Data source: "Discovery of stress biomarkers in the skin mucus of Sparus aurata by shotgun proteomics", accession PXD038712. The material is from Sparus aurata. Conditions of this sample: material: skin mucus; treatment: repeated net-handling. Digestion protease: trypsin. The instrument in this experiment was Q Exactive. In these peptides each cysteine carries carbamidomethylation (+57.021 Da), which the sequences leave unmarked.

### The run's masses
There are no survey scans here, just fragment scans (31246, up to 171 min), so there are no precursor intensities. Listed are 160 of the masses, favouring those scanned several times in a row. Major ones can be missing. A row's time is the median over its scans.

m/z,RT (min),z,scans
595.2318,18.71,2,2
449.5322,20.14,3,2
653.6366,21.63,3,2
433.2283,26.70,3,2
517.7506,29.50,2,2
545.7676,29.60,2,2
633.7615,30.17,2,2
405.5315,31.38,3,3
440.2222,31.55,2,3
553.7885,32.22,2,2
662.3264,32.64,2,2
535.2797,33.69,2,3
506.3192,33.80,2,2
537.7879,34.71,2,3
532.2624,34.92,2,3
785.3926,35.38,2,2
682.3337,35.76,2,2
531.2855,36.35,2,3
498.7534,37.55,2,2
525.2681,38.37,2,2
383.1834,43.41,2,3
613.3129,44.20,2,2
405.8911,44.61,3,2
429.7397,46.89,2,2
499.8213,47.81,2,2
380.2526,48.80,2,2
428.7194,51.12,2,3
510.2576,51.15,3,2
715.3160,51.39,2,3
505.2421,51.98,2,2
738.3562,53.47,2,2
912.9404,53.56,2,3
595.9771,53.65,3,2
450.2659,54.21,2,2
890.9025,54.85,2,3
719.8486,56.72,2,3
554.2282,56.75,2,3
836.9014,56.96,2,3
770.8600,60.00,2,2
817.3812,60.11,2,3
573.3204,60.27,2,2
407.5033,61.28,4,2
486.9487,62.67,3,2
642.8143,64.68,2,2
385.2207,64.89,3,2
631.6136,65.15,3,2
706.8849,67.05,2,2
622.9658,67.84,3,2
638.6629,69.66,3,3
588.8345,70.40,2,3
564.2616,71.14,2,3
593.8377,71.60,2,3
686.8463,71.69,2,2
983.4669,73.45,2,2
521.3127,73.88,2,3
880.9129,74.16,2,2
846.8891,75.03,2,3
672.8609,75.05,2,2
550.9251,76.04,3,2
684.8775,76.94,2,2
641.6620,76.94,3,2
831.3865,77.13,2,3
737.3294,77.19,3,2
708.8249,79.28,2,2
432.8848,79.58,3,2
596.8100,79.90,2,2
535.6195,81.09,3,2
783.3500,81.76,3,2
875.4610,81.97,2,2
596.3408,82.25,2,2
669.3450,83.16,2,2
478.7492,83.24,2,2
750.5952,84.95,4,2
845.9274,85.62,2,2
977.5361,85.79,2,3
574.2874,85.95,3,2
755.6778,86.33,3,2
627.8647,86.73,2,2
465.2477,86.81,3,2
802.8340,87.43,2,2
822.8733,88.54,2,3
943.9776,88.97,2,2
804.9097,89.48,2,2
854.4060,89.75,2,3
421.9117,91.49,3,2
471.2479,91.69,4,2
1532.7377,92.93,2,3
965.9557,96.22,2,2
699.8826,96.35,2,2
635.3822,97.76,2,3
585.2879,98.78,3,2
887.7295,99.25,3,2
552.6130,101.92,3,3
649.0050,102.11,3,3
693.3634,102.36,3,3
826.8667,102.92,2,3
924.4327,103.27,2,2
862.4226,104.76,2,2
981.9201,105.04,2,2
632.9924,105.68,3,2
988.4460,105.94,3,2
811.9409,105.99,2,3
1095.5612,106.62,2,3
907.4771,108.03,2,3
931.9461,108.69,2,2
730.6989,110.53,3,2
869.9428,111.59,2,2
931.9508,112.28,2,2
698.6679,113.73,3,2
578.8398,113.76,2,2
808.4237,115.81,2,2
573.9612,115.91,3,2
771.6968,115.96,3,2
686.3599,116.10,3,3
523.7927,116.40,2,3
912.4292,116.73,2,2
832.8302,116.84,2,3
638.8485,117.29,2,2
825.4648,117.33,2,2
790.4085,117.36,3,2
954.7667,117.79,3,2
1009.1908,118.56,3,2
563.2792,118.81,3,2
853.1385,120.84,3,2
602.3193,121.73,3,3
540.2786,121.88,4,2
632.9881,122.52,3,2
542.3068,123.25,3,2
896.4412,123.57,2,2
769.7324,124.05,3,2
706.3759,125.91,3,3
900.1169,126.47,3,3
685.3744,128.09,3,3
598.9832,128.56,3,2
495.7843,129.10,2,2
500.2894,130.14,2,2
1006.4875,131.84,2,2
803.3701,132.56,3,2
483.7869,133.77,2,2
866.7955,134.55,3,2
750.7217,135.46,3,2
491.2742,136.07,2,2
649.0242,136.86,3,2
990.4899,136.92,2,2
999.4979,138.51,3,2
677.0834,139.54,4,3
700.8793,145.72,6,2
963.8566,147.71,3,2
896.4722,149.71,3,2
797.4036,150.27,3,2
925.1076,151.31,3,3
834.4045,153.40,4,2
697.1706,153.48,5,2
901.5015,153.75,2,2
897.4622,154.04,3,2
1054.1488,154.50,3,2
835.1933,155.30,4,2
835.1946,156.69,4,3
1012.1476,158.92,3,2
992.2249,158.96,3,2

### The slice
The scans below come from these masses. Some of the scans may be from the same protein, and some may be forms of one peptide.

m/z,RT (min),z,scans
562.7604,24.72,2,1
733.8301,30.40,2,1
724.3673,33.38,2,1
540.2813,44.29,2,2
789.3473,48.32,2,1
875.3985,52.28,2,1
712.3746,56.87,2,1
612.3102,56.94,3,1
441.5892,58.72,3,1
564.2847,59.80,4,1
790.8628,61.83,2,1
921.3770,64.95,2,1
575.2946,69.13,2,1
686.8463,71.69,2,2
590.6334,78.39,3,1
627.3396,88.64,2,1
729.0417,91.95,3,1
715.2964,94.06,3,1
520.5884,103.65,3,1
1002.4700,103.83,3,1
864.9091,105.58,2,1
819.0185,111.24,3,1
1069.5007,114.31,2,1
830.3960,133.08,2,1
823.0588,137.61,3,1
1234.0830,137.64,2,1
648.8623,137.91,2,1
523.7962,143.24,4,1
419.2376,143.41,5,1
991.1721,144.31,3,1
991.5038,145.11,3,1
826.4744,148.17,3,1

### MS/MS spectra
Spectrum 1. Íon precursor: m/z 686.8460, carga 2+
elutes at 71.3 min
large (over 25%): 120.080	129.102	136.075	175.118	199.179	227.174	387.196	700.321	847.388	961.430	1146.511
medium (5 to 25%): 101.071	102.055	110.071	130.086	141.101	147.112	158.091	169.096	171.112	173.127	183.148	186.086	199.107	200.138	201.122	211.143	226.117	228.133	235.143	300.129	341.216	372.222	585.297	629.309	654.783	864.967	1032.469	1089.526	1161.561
Fragment ions: -
Peptide matches: no confident match

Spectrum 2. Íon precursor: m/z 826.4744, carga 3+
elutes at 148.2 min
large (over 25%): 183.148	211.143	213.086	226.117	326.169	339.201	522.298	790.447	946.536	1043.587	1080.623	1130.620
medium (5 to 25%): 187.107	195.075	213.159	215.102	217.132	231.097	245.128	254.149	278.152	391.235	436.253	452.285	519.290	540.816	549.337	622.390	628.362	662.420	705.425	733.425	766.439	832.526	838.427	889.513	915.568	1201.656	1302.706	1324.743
Fragment ions:
y2+ +MK 278.152
y3+ +L 391.235
y7+ 733.425
y8+ +G 790.447
y9+ +V 889.513
y10+ +G 946.536
y11+ +P 1043.587
y11++ 522.298
y12+ +S 1130.620
y13+ +A 1201.656
y14+ +T 1302.706
b2+ +ET 231.097
y9-H2O++ 436.253
b2-H2O+ 213.086
b3-H2O+ 326.169
internal LP-CO 183.148
internal LP 211.143
internal PQ 226.117
internal PGV 254.149
internal LPQ 339.201
internal LPQI 452.285
internal PLPQI 549.337
internal PQILGL 622.390
internal PLPQIL 662.420
Peptide matches:
  ETLPLPQILGLTASPGVGGATILMK 0.90
From: RNA helicase (IFIH1, A0A671Y2L6)

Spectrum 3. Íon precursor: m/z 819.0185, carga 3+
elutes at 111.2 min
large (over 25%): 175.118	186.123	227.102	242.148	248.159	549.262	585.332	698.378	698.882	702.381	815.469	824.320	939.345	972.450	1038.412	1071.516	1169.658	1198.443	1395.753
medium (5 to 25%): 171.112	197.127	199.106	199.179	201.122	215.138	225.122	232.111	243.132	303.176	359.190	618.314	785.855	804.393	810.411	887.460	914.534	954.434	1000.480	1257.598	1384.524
Fragment ions:
y2+ +TK 248.159
y6+ 824.320
y7+ +D 939.345
y8+ +V 1038.412
y9+ +C 1198.443
y10+ +W 1384.524
b2+ +LG 171.112
b5+ +TYN 549.262
b10+ 972.450
b11+ +V 1071.516
b12+ +W 1257.598
b10-H2O+ 954.434
Peptide matches:
  LGTYNGHTGAVWCVDCDWDTK 0.90
From: Eukaryotic translation initiation factor 3 subunit I (EIF3I, A0A671THB7)

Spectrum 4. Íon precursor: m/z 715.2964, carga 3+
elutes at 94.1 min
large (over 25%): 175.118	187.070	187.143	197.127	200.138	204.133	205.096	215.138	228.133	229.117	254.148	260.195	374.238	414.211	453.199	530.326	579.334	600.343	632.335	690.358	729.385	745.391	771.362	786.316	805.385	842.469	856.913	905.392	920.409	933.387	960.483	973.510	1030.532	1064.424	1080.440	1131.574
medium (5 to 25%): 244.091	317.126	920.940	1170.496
Fragment ions:
y2+ +LK 260.195
y3+ +N 374.238
y5+ +GV 530.326
y6+ +C 690.358
y7+ +D 805.385
y8+ +D 920.409
y9+ +C 1080.440
b3+ +LYH 414.211
b6+ +PDC 786.316
b7+ +F 933.387
b8+ +M 1064.424
a7+ 905.392
internal CGV 317.126
Peptide matches:
  LYHPDCFMCDDCGVNLK 0.99
From: PDZ and LIM domain protein 4 (PDLIM4, A0A671X9F8)

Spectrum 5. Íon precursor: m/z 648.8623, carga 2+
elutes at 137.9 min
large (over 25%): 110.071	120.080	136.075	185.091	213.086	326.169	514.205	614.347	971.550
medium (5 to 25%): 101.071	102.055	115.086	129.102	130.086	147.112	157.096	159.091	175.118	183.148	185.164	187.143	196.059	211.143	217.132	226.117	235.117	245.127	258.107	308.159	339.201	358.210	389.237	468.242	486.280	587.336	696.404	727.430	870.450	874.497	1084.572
Fragment ions: -
Peptide matches: no confident match

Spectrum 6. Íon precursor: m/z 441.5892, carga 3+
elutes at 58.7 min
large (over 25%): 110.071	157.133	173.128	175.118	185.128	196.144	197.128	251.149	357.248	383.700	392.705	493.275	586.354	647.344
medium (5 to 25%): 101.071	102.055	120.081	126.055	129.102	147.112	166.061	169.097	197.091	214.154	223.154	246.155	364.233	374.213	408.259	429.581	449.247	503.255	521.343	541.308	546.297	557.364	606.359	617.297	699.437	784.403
Fragment ions:
y1+ +R 175.118
y5+ 546.297
y6+ +T 647.344
y7+ +H 784.403
y7++ 392.705
y8++ +L 449.247
y10++ +AL 541.308
y7-H2O++ 383.700
b4-H2O+ 408.259
b5-H2O+ 521.343
a1+ 101.071
a2+ 214.154
immonium H 110.071
Peptide matches:
  QLALLHTNSAVR 0.99
From: Eukaryotic translation initiation factor 3 subunit I (EIF3I, A0A671THB7)
Probably co-isolated: IHIELPNEQAR (3+), giving y2+ 246.155, b2+ 251.149, b3+ 364.233, y3+ 374.213, b4+ 493.275, y4+ 503.255, b5+ 606.359, y5+ 617.297

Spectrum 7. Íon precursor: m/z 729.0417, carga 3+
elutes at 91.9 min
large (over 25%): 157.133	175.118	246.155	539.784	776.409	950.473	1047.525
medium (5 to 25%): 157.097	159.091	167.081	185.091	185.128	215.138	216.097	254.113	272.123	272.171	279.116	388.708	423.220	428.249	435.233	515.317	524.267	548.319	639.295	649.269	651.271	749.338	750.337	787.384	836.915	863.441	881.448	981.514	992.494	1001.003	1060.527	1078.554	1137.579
Fragment ions:
y1+ +R 175.118
y2+ +P 272.171
y3+ +Y 435.233
y4+ +I 548.319
y6+ +PM 776.409
y6++ 388.708
y7+ +S 863.441
y8+ +S 950.473
y9+ +P 1047.525
y9++ 524.267
b2+ +AL 185.128
b4+ +KD 428.249
b11+ 1137.579
y7-H2O++ 423.220
a2+ 157.133
internal PS-CO 157.097
internal PS-H2O 167.081
internal PS 185.091
internal PSS-H2O 254.113
internal PSS 272.123
internal PPLESD 639.295
Peptide matches:
  ALKDPPLESDAPSSPMIYPR selected as M+1 0.99
From: MHC class II alpha antigen (Spau-DAA, Q4U1C3)

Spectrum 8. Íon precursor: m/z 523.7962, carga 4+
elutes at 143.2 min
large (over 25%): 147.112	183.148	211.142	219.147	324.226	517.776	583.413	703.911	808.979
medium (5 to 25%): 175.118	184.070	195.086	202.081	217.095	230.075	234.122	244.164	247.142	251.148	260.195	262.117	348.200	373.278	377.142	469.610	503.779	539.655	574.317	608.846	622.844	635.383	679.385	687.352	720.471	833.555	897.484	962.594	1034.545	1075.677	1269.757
Fragment ions:
y1+ +K 147.112
y2+ +I 260.195
y3+ +L 373.278
y5+ +PL 583.413
y6+ +H 720.471
y7+ +L 833.555
y8+ +E 962.594
y9+ +L 1075.677
y11+ +GH 1269.757
y11++ 635.383
y12++ +H 703.911
y12+++ 469.610
y14++ +PI 808.979
y14+++ 539.655
b2+ +VF 247.142
a2+ 219.147
internal PI-CO 183.148
internal HG 195.086
internal ND-CO 202.081
internal PI 211.142
internal ND 230.075
internal FN-CO 234.122
internal IH 251.148
internal FN 262.117
internal PLL 324.226
internal PIH 348.200
internal FND 377.142
Peptide matches:
  VFNDPIHGHLELHPLLIK 0.99
From: HD domain-containing protein (LOC115585100, A0A671W541)

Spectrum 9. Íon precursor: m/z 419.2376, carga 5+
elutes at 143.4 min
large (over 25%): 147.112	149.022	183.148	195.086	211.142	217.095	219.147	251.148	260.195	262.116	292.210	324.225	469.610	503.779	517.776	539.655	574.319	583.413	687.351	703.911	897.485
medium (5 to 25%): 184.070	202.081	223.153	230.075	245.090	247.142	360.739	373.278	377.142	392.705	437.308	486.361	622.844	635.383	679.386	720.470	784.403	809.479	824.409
Same neutral mass as scan 8, in a different charge state and at about the same time. Recurring here: that scan's y2+, y3+, y5+, y6+, y11++, y12++, y12+++ and y14+++.
Fragment ions:
y1+ +K 147.112
y2+ +I 260.195
y3+ +L 373.278
y4+ +L 486.361
y5+ +P 583.413
y5++ 292.210
y6+ +H 720.470
y6++ 360.739
y11++ 635.383
y12++ +H 703.911
y12+++ 469.610
y14+++ +PI 539.655
b2+ +VF 247.142
a2+ 219.147
internal PI-CO 183.148
internal HG 195.086
internal ND-CO 202.081
internal PI 211.142
internal IH-CO 223.153
internal ND 230.075
internal IH 251.148
internal FN 262.116
internal PLL 324.225
internal FND 377.142
internal PLLI 437.308
Peptide matches:
  VFNDPIHGHLELHPLLIK 0.90
From: HD domain-containing protein (LOC115585100, A0A671W541)

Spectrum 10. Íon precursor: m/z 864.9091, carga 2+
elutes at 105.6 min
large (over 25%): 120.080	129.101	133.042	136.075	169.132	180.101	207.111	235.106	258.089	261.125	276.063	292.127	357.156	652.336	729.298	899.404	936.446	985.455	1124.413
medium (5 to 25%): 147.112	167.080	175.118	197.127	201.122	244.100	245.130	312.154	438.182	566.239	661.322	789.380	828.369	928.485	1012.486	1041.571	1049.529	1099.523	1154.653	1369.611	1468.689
Fragment ions:
y1+ +R 175.118
y5+ 661.322
y6+ +Q 789.380
y7+ +F 936.446
y8+ +L 1049.529
b2+ +AY 235.106
b3+ +G 292.127
a2+ 207.111
immonium F 120.080
immonium Y 136.075
Peptide matches:
  AYGMQELFQQTQER 0.90
From: Dihydrouridine synthase 2 (DUS2, A0A671U1T7)
Probably co-isolated: LM[Oxidation]VDGNAIAVYQCMK (2+), giving y1+ 147.112, b2+ 261.125, y3+ 438.182, y4+ 566.239, y5+ 729.298, y6+ 828.369, y7+ 899.404, y8+ 1012.486, y12+ 1369.611, y13+ 1468.689

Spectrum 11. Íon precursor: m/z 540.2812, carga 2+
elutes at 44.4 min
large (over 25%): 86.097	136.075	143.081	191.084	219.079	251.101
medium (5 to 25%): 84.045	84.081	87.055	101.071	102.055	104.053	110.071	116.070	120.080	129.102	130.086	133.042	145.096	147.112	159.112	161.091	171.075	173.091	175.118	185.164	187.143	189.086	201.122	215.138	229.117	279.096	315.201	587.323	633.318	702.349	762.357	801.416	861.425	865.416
Fragment ions:
y1+ +K 147.112
y3+ +PA 315.201
y8+ 865.416
b2+ +IT 215.138
y1-H2O+ 129.102
y1-NH3+ 130.086
y2-NH3+ 201.122
a2+ 187.143
immonium K-NH3 84.081
immonium L/I 86.097
immonium C(cam) 133.042
immonium Y 136.075
Peptide matches:
  ITCGYGLPAK 0.90
From: Mono-ADP ribosylhydrolase 1 (MACROD1, A0A671X1P6)

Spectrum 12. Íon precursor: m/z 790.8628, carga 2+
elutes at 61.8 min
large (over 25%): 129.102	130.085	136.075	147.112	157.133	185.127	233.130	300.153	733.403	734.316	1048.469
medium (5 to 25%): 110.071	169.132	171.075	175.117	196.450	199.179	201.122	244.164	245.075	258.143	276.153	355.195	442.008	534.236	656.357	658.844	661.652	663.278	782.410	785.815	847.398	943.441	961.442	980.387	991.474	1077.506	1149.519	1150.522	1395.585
Fragment ions:
y1+ +K 147.112
y2+ +E 276.153
y4+ +EE 534.236
y5+ +E 663.278
y6+ +A 734.316
y7+ +L 847.398
y8+ +N 961.442
y9+ +S 1048.469
y10+ +T 1149.519
y12+ +DM 1395.585
b2+ +LA 185.127
b3+ +D 300.153
y1-H2O+ 129.102
y1-NH3+ 130.085
y2-H2O+ 258.143
a2+ 157.133
y10+ M+1 1150.522
Peptide matches:
  LADMTSNLAEEEEK selected as M+1 0.90
From: Myosin, heavy chain 11b, smooth muscle (LOC115575914, A0A671X4D1)

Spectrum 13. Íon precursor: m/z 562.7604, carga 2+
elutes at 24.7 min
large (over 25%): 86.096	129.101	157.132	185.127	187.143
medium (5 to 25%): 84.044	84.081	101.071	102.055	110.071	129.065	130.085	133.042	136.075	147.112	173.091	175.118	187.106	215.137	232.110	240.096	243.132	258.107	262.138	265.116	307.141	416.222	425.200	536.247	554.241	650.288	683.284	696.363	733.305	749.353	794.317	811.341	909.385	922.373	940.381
Fragment ions:
y1+ +K 147.112
y2+ +D 262.138
y3+ +Y 425.200
y4+ +E 554.241
y5+ +E 683.284
y6+ +Q 811.341
y7+ +E 940.381
b2+ +AL 185.127
y1-H2O+ 129.101
y1-NH3+ 130.085
y6-NH3+ 794.317
y7-H2O+ 922.373
a2+ 157.132
internal LE-CO 215.137
internal EQ-H2O 240.096
internal LE 243.132
internal EQ 258.107
immonium E-H2O 84.044
immonium K-NH3 84.081
immonium L/I 86.096
immonium Q 101.071
immonium E 102.055
immonium Y 136.075
Peptide matches:
  ALEQEEYDK 0.99
From: RNA helicase (IFIH1, A0A671Y2L6)

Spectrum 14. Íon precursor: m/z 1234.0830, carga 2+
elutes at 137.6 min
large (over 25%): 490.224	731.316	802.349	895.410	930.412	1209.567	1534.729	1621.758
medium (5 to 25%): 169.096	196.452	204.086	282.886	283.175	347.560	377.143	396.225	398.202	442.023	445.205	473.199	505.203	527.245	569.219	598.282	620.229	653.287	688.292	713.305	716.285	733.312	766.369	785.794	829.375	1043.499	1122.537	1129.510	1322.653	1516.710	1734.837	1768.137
Fragment ions:
y5+ 490.224
y6+ +Y 653.287
y7+ +L 766.369
y8+ +E 895.410
y11+ +GGI 1122.537
y12+ +S 1209.567
y13+ +I 1322.653
y15+ +PD 1534.729
y16+ +S 1621.758
y17+ +I 1734.837
b6+ 733.312
y5-NH3+ 473.199
y15-H2O+ 1516.710
b5-NH3+ 569.219
b6-NH3+ 716.285
b7-NH3+ 829.375
internal DNF 377.143
internal QDNF 505.203
internal PDISGG 527.245
Peptide matches:
  IDQDNFISPDISGGIELYNGDGK 0.90
From: ATPase H+ transporting V1 subunit E1b (atp6v1e1b, A0A671VVI6)

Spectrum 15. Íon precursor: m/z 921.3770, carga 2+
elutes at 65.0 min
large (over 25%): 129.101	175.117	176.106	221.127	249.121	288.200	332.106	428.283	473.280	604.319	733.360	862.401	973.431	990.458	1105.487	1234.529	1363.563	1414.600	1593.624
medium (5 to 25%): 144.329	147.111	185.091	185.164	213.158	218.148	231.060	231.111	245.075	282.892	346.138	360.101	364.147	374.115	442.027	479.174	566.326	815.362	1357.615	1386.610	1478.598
Fragment ions:
y1+ +R 175.117
y2+ +L 288.200
y4+ +GQ 473.280
y5+ +M 604.319
y6+ +E 733.360
y7+ +E 862.401
y8+ +Q 990.458
y9+ +D 1105.487
y10+ +E 1234.529
y11+ +E 1363.563
y12+ +D 1478.598
y13+ +D 1593.624
b2+ +FT 249.121
b3+ +D 364.147
b4+ +D 479.174
y8-NH3+ 973.431
b2-H2O+ 231.111
b3-H2O+ 346.138
a2+ 221.127
internal DD 231.060
internal DE 245.075
internal TDD 332.106
internal DDE 360.101
internal DEE 374.115
Peptide matches:
  FTDDEEDQEEMGQLR 0.99
From: Zinc finger CCHC domain-containing protein 8 (ZCCHC8, A0A671VNI8)

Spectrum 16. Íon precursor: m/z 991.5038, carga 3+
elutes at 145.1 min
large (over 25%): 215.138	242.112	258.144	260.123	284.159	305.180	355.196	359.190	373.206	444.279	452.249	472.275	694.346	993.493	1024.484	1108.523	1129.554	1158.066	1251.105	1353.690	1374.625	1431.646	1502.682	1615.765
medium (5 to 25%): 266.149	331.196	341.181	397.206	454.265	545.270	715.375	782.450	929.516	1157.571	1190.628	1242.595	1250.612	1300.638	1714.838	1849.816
Fragment ions:
y3+ +SAK 305.180
y4+ +F 452.249
y6+ +NQ 694.346
y9+ +GEI 993.493
y10+ +N[Deamidated] 1108.523
y12+ +HE 1374.625
y13+ +G 1431.646
y14+ +A 1502.682
y15+ +I 1615.765
y16+ +V 1714.838
y19++ +GEF 1024.484
y21++ +PL 1129.554
y22++ +G 1158.066
y23++ +W 1251.105
y24++ +V 1300.638
b2+ +IT 215.138
b4+ +SA 373.206
b5+ +V 472.275
b7+ +WG 715.375
y23-NH3++ 1242.595
b3-H2O+ 284.159
b4-H2O+ 355.196
b5-H2O+ 454.265
a5+ 444.279
internal TSA-H2O 242.112
internal SAV 258.144
internal TSA 260.123
internal TSAV 359.190
internal PLGE 397.206
Peptide matches:
  ITSAVWGPLGEFVIAGHEN[Deamidated]GEINQFSAK 0.99
From: Eukaryotic translation initiation factor 3 subunit I (EIF3I, A0A671THB7)

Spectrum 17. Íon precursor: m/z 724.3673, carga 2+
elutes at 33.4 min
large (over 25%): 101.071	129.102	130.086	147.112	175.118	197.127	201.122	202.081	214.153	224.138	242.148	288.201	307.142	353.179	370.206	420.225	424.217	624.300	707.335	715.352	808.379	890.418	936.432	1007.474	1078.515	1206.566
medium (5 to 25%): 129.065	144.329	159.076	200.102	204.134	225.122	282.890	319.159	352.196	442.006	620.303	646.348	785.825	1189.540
Fragment ions:
y1+ +K 147.112
y2+ +C 307.142
y3+ +I 420.225
y5+ +AE 620.303
y6+ +S 707.335
y7+ +T 808.379
y8+ +Q 936.432
y9+ +A 1007.474
y10+ +A 1078.515
y11+ +Q 1206.566
b2+ +QL 242.148
b3+ +Q 370.206
y1-H2O+ 129.102
y1-NH3+ 130.086
y11-NH3+ 1189.540
b2-H2O+ 224.138
b2-NH3+ 225.122
b3-H2O+ 352.196
b3-NH3+ 353.179
b4-NH3+ 424.217
a1+ 101.071
a2+ 214.153
precursor-H2O++ 715.352
internal SA 159.076
internal QA 200.102
Peptide matches:
  QLQAAQTSAEICK 0.99
From: Dihydrouridine synthase 2 (DUS2, A0A671U1T7)

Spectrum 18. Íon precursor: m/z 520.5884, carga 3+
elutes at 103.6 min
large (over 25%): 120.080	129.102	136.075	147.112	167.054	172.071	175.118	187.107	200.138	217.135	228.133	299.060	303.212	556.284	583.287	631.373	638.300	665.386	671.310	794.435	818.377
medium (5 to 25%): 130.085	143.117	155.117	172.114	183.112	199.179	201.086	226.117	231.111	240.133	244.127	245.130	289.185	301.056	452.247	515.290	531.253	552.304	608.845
Fragment ions:
y1+ +R 175.118
y4+ +YFA 556.284
y5+ +D 671.310
y6+ +F 818.377
y8++ +DK 531.253
y10++ +DV 638.300
b2+ +NG 172.071
immonium F 120.080
immonium Y 136.075
Peptide matches:
  NGIDVDKFDYFAR 0.99
From: HD domain-containing protein (LOC115585100, A0A671W541)

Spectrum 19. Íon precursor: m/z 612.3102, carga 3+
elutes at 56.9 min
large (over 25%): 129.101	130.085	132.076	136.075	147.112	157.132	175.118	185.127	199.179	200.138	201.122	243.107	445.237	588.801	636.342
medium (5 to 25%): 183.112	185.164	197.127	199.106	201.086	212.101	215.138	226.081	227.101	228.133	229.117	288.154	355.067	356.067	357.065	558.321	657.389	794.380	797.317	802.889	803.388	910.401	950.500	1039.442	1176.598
Fragment ions:
y1+ +K 147.112
y4+ +PNS 445.237
y5+ +I 558.321
y6+ +V 657.389
y1-H2O+ 129.101
y1-NH3+ 130.085
a2+ 199.179
immonium Y 136.075
Peptide matches:
  IIDKEGDDYEVIPNSK 0.90
From: Structural maintenance of chromosomes protein (SMC4, A0A671UXY6)

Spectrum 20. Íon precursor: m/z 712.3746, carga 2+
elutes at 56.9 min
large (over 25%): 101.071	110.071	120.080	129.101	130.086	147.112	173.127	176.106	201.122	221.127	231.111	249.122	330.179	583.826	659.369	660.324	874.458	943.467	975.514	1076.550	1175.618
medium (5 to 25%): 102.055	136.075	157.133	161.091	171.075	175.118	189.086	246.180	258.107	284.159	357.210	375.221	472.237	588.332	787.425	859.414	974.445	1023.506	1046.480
Fragment ions:
y1+ +K 147.112
y2+ +V 246.180
y3+ +E 375.221
y5+ +NV 588.332
y6+ +A 659.369
y7+ +Q 787.425
y8+ +S 874.458
y10+ +TT 1076.550
y11+ +V 1175.618
b2+ +FT 249.122
y1-H2O+ 129.101
y1-NH3+ 130.086
y3-H2O+ 357.210
b2-H2O+ 231.111
b3-H2O+ 330.179
a2+ 221.127
internal TS-CO 161.091
internal TS-H2O 171.075
internal TV-CO 173.127
internal TS 189.086
internal TV 201.122
immonium Q 101.071
immonium E 102.055
immonium F 120.080
Peptide matches:
  FTVTTSQANVEVK 0.99
From: Junctional adhesion molecule A (f11r.1, A0A671YGY1)

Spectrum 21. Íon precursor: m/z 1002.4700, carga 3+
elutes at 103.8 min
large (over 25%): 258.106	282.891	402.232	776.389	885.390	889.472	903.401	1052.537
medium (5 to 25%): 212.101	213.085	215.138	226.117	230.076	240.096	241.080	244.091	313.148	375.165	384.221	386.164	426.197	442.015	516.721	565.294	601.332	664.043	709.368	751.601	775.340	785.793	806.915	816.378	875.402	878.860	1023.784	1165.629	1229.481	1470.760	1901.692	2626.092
Fragment ions:
y4+ 402.232
y5+ +Y 565.294
y7+ +PN 776.389
y8+ +L 889.472
y9+ +Y 1052.537
y10+ +L 1165.629
b9+ 903.401
y4-H2O+ 384.221
b9-H2O+ 885.390
a9+ 875.402
internal PQS 313.148
internal PNY 375.165
Peptide matches:
  QGSETTDALPQSSTCSSTLYLPNYPSAK selected as M+2 0.90
From: HECT domain containing 3 (HECTD3, A0A671WIB7)

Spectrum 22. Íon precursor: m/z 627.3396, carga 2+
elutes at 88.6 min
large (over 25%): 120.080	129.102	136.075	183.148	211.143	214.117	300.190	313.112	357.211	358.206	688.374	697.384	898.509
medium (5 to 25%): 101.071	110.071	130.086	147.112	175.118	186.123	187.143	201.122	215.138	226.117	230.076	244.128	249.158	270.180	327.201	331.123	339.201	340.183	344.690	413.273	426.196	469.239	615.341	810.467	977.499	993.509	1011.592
Fragment ions:
y1+ +K 147.112
y3+ +PN 358.206
y6+ +PLE 697.384
y7+ +L 810.467
b2+ +DN 230.076
b3+ +T 331.123
y1-H2O+ 129.102
y1-NH3+ 130.086
y2-NH3+ 244.128
y4-H2O+ 469.239
b3-H2O+ 313.112
b4-H2O+ 426.196
internal PLE 340.183
Peptide matches:
  DNTLLPLEPNK 0.99
From: Junctional adhesion molecule A (f11r.1, A0A671YGY1)

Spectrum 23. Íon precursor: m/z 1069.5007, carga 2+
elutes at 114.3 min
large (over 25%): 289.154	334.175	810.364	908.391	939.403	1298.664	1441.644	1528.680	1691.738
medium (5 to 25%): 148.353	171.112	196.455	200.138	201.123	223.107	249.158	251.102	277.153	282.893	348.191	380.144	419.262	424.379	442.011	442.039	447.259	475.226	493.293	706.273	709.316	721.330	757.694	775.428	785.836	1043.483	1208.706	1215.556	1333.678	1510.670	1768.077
Fragment ions:
y6+ 709.316
y7+ +T 810.364
y8+ +E 939.403
y10+ +YI 1215.556
y12+ +PE 1441.644
y12++ 721.330
y13+ +S 1528.680
y14+ +Y 1691.738
b2+ +VA 171.112
b3+ +Y 334.175
b4+ +I 447.259
y13-H2O+ 1510.670
a4+ 419.262
internal SL 201.123
internal YS-CO 223.107
internal YI-CO 249.158
internal YS 251.102
internal YI 277.153
internal AYI 348.191
Peptide matches:
  VAYIYSPEYIETCDSLSK 0.99
From: Histone deacetylase 8 (HDAC8, A0A671VF25)

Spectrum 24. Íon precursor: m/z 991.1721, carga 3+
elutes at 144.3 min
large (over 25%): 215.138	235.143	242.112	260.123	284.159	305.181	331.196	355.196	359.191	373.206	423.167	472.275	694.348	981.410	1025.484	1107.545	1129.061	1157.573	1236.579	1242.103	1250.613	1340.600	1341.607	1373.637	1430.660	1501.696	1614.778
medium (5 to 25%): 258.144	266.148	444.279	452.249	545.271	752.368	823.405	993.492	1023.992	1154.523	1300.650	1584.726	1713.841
Compared with scan 16, the neutral mass is about 1.00 Da lighter. The peaks in common include scan 16's b2+, b4+, b5+, y3+, y4+, y6+ and y9+. Moved by the same mass: that scan's y10+ to 1107.545, y12+ to 1373.637, y13+ to 1430.660, y14+ to 1501.696, y15+ to 1614.778.
Fragment ions:
y3+ +SAK 305.181
y4+ +F 452.249
y6+ +NQ 694.348
y9+ +GEI 993.492
y10+ +N 1107.545
y11+ +E 1236.579
y12+ +H 1373.637
y13+ +G 1430.660
y14+ +A 1501.696
y15+ +I 1614.778
y16+ +V 1713.841
y19++ +GEF 1023.992
y21++ +PL 1129.061
y22++ +G 1157.573
y23++ +W 1250.613
b2+ +IT 215.138
b4+ +SA 373.206
b5+ +V 472.275
y10-H2O++ 545.271
y23-NH3++ 1242.103
b3-H2O+ 284.159
b4-H2O+ 355.196
a5+ 444.279
internal TSA-H2O 242.112
internal SAV 258.144
internal TSA 260.123
internal TSAV 359.191
Peptide matches:
  ITSAVWGPLGEFVIAGHENGEINQFSAK 0.99
From: Eukaryotic translation initiation factor 3 subunit I (EIF3I, A0A671THB7)

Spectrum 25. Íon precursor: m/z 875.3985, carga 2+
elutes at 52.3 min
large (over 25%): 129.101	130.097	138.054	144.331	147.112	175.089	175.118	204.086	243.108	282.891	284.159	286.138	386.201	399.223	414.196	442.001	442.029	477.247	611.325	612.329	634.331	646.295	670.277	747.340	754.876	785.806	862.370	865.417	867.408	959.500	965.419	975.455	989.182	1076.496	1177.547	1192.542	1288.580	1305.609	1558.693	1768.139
Fragment ions:
y1+ +R 175.118
y5+ 646.295
y6+ +T 747.340
y7+ +D 862.370
y8+ +L 975.455
y9+ +T 1076.496
y10+ +T 1177.547
y11+ +Q 1305.609
y11-NH3+ 1288.580
a2+ 175.089
Peptide matches:
  AMNQQTTLDTPQMDR 0.99
From: E3 ubiquitin-protein ligase UBR5 (UBR5, A0A671V9A8)

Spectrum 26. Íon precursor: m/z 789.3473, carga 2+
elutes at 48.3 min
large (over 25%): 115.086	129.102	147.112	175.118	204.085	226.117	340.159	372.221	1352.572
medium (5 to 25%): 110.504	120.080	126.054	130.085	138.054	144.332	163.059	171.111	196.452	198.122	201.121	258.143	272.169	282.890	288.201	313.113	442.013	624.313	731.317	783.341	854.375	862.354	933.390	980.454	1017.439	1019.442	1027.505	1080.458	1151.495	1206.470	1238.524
Fragment ions:
y1+ +K 147.112
y3+ +PQ 372.221
y6+ +DED 731.317
y7+ +M 862.354
y8+ +A 933.390
y9+ +F 1080.458
y10+ +A 1151.495
y11+ +S 1238.524
y12+ +N 1352.572
b2+ +PQ 226.117
b3+ +N 340.159
b11+ 1206.470
y1-H2O+ 129.102
y1-NH3+ 130.085
y2-NH3+ 258.143
a2+ 198.122
immonium F 120.080
Peptide matches:
  PQNSAFAMDEDPQK 0.99
From: Zinc finger CCHC domain-containing protein 8 (ZCCHC8, A0A671VNI8)

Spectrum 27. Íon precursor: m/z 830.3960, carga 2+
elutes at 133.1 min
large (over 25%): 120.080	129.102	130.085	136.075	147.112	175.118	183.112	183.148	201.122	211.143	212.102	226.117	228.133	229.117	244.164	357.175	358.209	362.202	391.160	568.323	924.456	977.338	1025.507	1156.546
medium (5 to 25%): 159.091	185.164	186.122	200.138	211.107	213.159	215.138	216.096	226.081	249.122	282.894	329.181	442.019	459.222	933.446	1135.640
Fragment ions:
y1+ +K 147.112
y3+ +TN 362.202
y8+ 924.456
y9+ +T 1025.507
y10+ +M 1156.546
b2+ +LN 228.133
b3+ +E 357.175
y1-H2O+ 129.102
y1-NH3+ 130.085
b2-NH3+ 211.107
a2+ 200.138
a3+ 329.181
internal NEF 391.160
immonium F 120.080
Peptide matches:
  LNEFMTGFNMITNK 0.99
From: Structural maintenance of chromosomes protein (SMC4, A0A671UXY6)

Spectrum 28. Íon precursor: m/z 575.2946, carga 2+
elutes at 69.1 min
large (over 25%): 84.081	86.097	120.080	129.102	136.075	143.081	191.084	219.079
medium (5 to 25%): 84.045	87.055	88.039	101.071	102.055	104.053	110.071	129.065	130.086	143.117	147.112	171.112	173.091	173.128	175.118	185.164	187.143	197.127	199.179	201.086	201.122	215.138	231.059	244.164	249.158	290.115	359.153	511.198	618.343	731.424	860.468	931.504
Fragment ions:
y1+ +K 147.112
y5+ 618.343
y6+ +L 731.424
y7+ +E 860.468
y8+ +A 931.504
b2+ +SM 219.079
b3+ +A 290.115
y1-H2O+ 129.102
y1-NH3+ 130.086
a2+ 191.084
internal AE-CO 173.091
internal LT-CO 187.143
internal LT-H2O 197.127
internal AE 201.086
internal LT 215.138
internal TEQ 359.153
immonium E-H2O 84.045
immonium K-NH3 84.081
immonium L/I 86.097
immonium Q 101.071
immonium E 102.055
immonium M 104.053
Peptide matches:
  SMAELTEQLK 0.99
From: Structural maintenance of chromosomes protein (SMC4, A0A671UXY6)

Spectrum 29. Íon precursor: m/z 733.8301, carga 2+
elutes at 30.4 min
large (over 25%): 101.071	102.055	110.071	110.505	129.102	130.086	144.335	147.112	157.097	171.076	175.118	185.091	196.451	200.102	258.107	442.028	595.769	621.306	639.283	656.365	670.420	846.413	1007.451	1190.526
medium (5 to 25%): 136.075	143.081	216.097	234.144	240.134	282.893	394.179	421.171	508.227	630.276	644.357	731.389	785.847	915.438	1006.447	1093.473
Fragment ions: -
Peptide matches: not identified

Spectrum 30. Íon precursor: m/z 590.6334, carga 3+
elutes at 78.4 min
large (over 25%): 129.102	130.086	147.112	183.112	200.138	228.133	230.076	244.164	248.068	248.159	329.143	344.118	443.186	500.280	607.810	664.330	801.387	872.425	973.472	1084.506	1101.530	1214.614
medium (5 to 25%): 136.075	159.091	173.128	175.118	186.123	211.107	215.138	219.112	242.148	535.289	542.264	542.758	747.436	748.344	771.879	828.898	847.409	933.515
Fragment ions:
y1+ +K 147.112
y2+ +T 248.159
y5+ +MGV 535.289
y6+ +E 664.330
y7+ +H 801.387
y8+ +A 872.425
y9+ +T 973.472
y10+ +Q 1101.530
y11+ +L 1214.614
y11++ 607.810
y14++ +DNV 771.879
y15++ +N 828.898
b2+ +IN 228.133
y1-H2O+ 129.102
y1-NH3+ 130.086
y10-NH3+ 1084.506
y10-H2O++ 542.264
y10-NH3++ 542.758
b2-NH3+ 211.107
a2+ 200.138
internal ND 230.076
internal LQ 242.148
internal DNV 329.143
internal NDN 344.118
internal NDNV 443.186
Peptide matches:
  INDNVLQTAHEMGVTK 0.99
From: GDP-L-fucose synthase (GFUS, A0A671VRG1)

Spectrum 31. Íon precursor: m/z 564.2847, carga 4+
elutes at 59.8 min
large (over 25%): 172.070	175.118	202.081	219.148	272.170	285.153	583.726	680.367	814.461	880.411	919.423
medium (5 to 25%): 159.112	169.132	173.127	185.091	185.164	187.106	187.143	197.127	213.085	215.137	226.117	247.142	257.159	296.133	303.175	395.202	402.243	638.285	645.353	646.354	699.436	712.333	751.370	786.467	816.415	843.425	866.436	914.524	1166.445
Fragment ions:
y1+ +R 175.118
y2+ +Q 303.175
y8+ 919.423
b3+ +ASH 296.133
b4+ +V 395.202
Peptide matches:
  ASHVIGGGDQSVVKPMTSAEQR 0.60
From: RNA helicase (IFIH1, A0A671Y2L6), if the peptide is right

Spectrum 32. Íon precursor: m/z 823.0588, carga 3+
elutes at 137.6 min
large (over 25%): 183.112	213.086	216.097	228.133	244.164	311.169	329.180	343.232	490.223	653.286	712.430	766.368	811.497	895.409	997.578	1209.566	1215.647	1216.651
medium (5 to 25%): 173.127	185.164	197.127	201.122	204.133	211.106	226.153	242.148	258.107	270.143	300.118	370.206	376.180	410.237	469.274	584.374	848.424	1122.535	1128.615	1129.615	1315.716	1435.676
Same neutral mass as scan 14, in a different charge state and at about the same time. Recurring here: that scan's y5+, y6+, y7+, y8+, y11+ and y12+.
Fragment ions:
y2+ +GK 204.133
y4+ +GD 376.180
y5+ +N 490.223
y6+ +Y 653.286
y7+ +L 766.368
y8+ +E 895.409
y11+ +GGI 1122.535
y12+ +S 1209.566
b2-H2O+ 211.106
a2+ 201.122
a3+ 329.180
internal SPD 300.118
Peptide matches:
  IDQDNFISPDISGGIELYNGDGK 0.90
From: ATPase H+ transporting V1 subunit E1b (atp6v1e1b, A0A671VVI6)
Probably co-isolated: LNTVSMWVQLQVPK (2+), giving b2+ 228.133, y2+ 244.164, y3+ 343.232, y5+ 584.374, y6+ 712.430, y7+ 811.497, y8+ 997.578, y9+ 1128.615, y10+ 1215.647

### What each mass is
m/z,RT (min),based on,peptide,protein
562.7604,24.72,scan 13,ALEQEEYDK,IFIH1
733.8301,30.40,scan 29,unlabelled,-
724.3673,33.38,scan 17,QLQAAQTSAEICK,DUS2
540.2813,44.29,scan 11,ITCGYGLPAK,MACROD1
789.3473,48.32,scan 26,PQNSAFAMDEDPQK,ZCCHC8
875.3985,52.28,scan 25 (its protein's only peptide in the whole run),AMNQQTTLDTPQMDR,UBR5 (rests on one peptide)
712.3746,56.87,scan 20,FTVTTSQANVEVK,f11r.1
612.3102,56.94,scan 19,IIDKEGDDYEVIPNSK,SMC4
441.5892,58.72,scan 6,QLALLHTNSAVR,EIF3I
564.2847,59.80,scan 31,ASHVIGGGDQSVVKPMTSAEQR (uncertain),"IFIH1, if the peptide is right"
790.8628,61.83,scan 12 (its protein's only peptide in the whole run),LADMTSNLAEEEEK selected as M+1,"Myosin, heavy chain 11b, smooth muscle (A0A671X4D1) (rests on one peptide)"
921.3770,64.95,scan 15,FTDDEEDQEEMGQLR,ZCCHC8
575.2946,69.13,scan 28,SMAELTEQLK,SMC4
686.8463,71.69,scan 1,unlabelled,-
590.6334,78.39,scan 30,INDNVLQTAHEMGVTK,GFUS
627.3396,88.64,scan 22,DNTLLPLEPNK,f11r.1
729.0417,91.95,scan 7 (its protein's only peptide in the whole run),ALKDPPLESDAPSSPMIYPR selected as M+1,Spau-DAA (rests on one peptide)
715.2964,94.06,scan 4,LYHPDCFMCDDCGVNLK,PDLIM4
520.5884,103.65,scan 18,NGIDVDKFDYFAR,HD domain-containing protein (A0A671W541)
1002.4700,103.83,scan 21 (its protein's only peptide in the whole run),QGSETTDALPQSSTCSSTLYLPNYPSAK selected as M+2,HECTD3 (rests on one peptide)
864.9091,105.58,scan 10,AYGMQELFQQTQER,DUS2
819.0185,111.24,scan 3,LGTYNGHTGAVWCVDCDWDTK,EIF3I
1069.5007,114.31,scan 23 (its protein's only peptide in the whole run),VAYIYSPEYIETCDSLSK,HDAC8 (rests on one peptide)
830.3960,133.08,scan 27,LNEFMTGFNMITNK,SMC4
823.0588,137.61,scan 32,IDQDNFISPDISGGIELYNGDGK,atp6v1e1b
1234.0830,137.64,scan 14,IDQDNFISPDISGGIELYNGDGK,atp6v1e1b
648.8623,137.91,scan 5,unlabelled,-
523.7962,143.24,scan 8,VFNDPIHGHLELHPLLIK,HD domain-containing protein (A0A671W541)
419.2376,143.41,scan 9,VFNDPIHGHLELHPLLIK,HD domain-containing protein (A0A671W541)
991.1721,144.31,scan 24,ITSAVWGPLGEFVIAGHENGEINQFSAK,EIF3I
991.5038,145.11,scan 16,ITSAVWGPLGEFVIAGHEN[Deamidated]GEINQFSAK,EIF3I
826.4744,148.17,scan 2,ETLPLPQILGLTASPGVGGATILMK,IFIH1

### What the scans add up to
- Scans 2 and 13: 2 peptides of RNA helicase (IFIH1, A0A671Y2L6). These scans cover residues 451-475 and 810-818 of its 979 residues. Scan 31 may belong here too.
- Scans 3, 6, 16 and 24: 3 peptides of Eukaryotic translation initiation factor 3 subunit I (EIF3I, A0A671THB7). These scans cover residues 45-65, 86-97 and 149-176 of its 325 residues.
- Scans 8, 9 and 18: 2 peptides of HD domain-containing protein (LOC115585100, A0A671W541). These scans cover residues 28-45 and 222-234 of its 473 residues.
- Scans 10 and 17: 2 peptides of Dihydrouridine synthase 2 (DUS2, A0A671U1T7). These scans cover residues 304-330 of its 503 residues.
- Scans 15 and 26: 2 peptides of Zinc finger CCHC domain-containing protein 8 (ZCCHC8, A0A671VNI8). These scans cover residues 28-42 and 131-144 of its 810 residues.
- Scans 19, 27 and 28: 3 peptides of Structural maintenance of chromosomes protein (SMC4, A0A671UXY6). These scans cover residues 190-205, 976-985 and 1154-1167 of its 1314 residues.
- Scans 20 and 22: 2 peptides of Junctional adhesion molecule A (f11r.1, A0A671YGY1). These scans cover residues 45-57 and 187-197 of its 320 residues.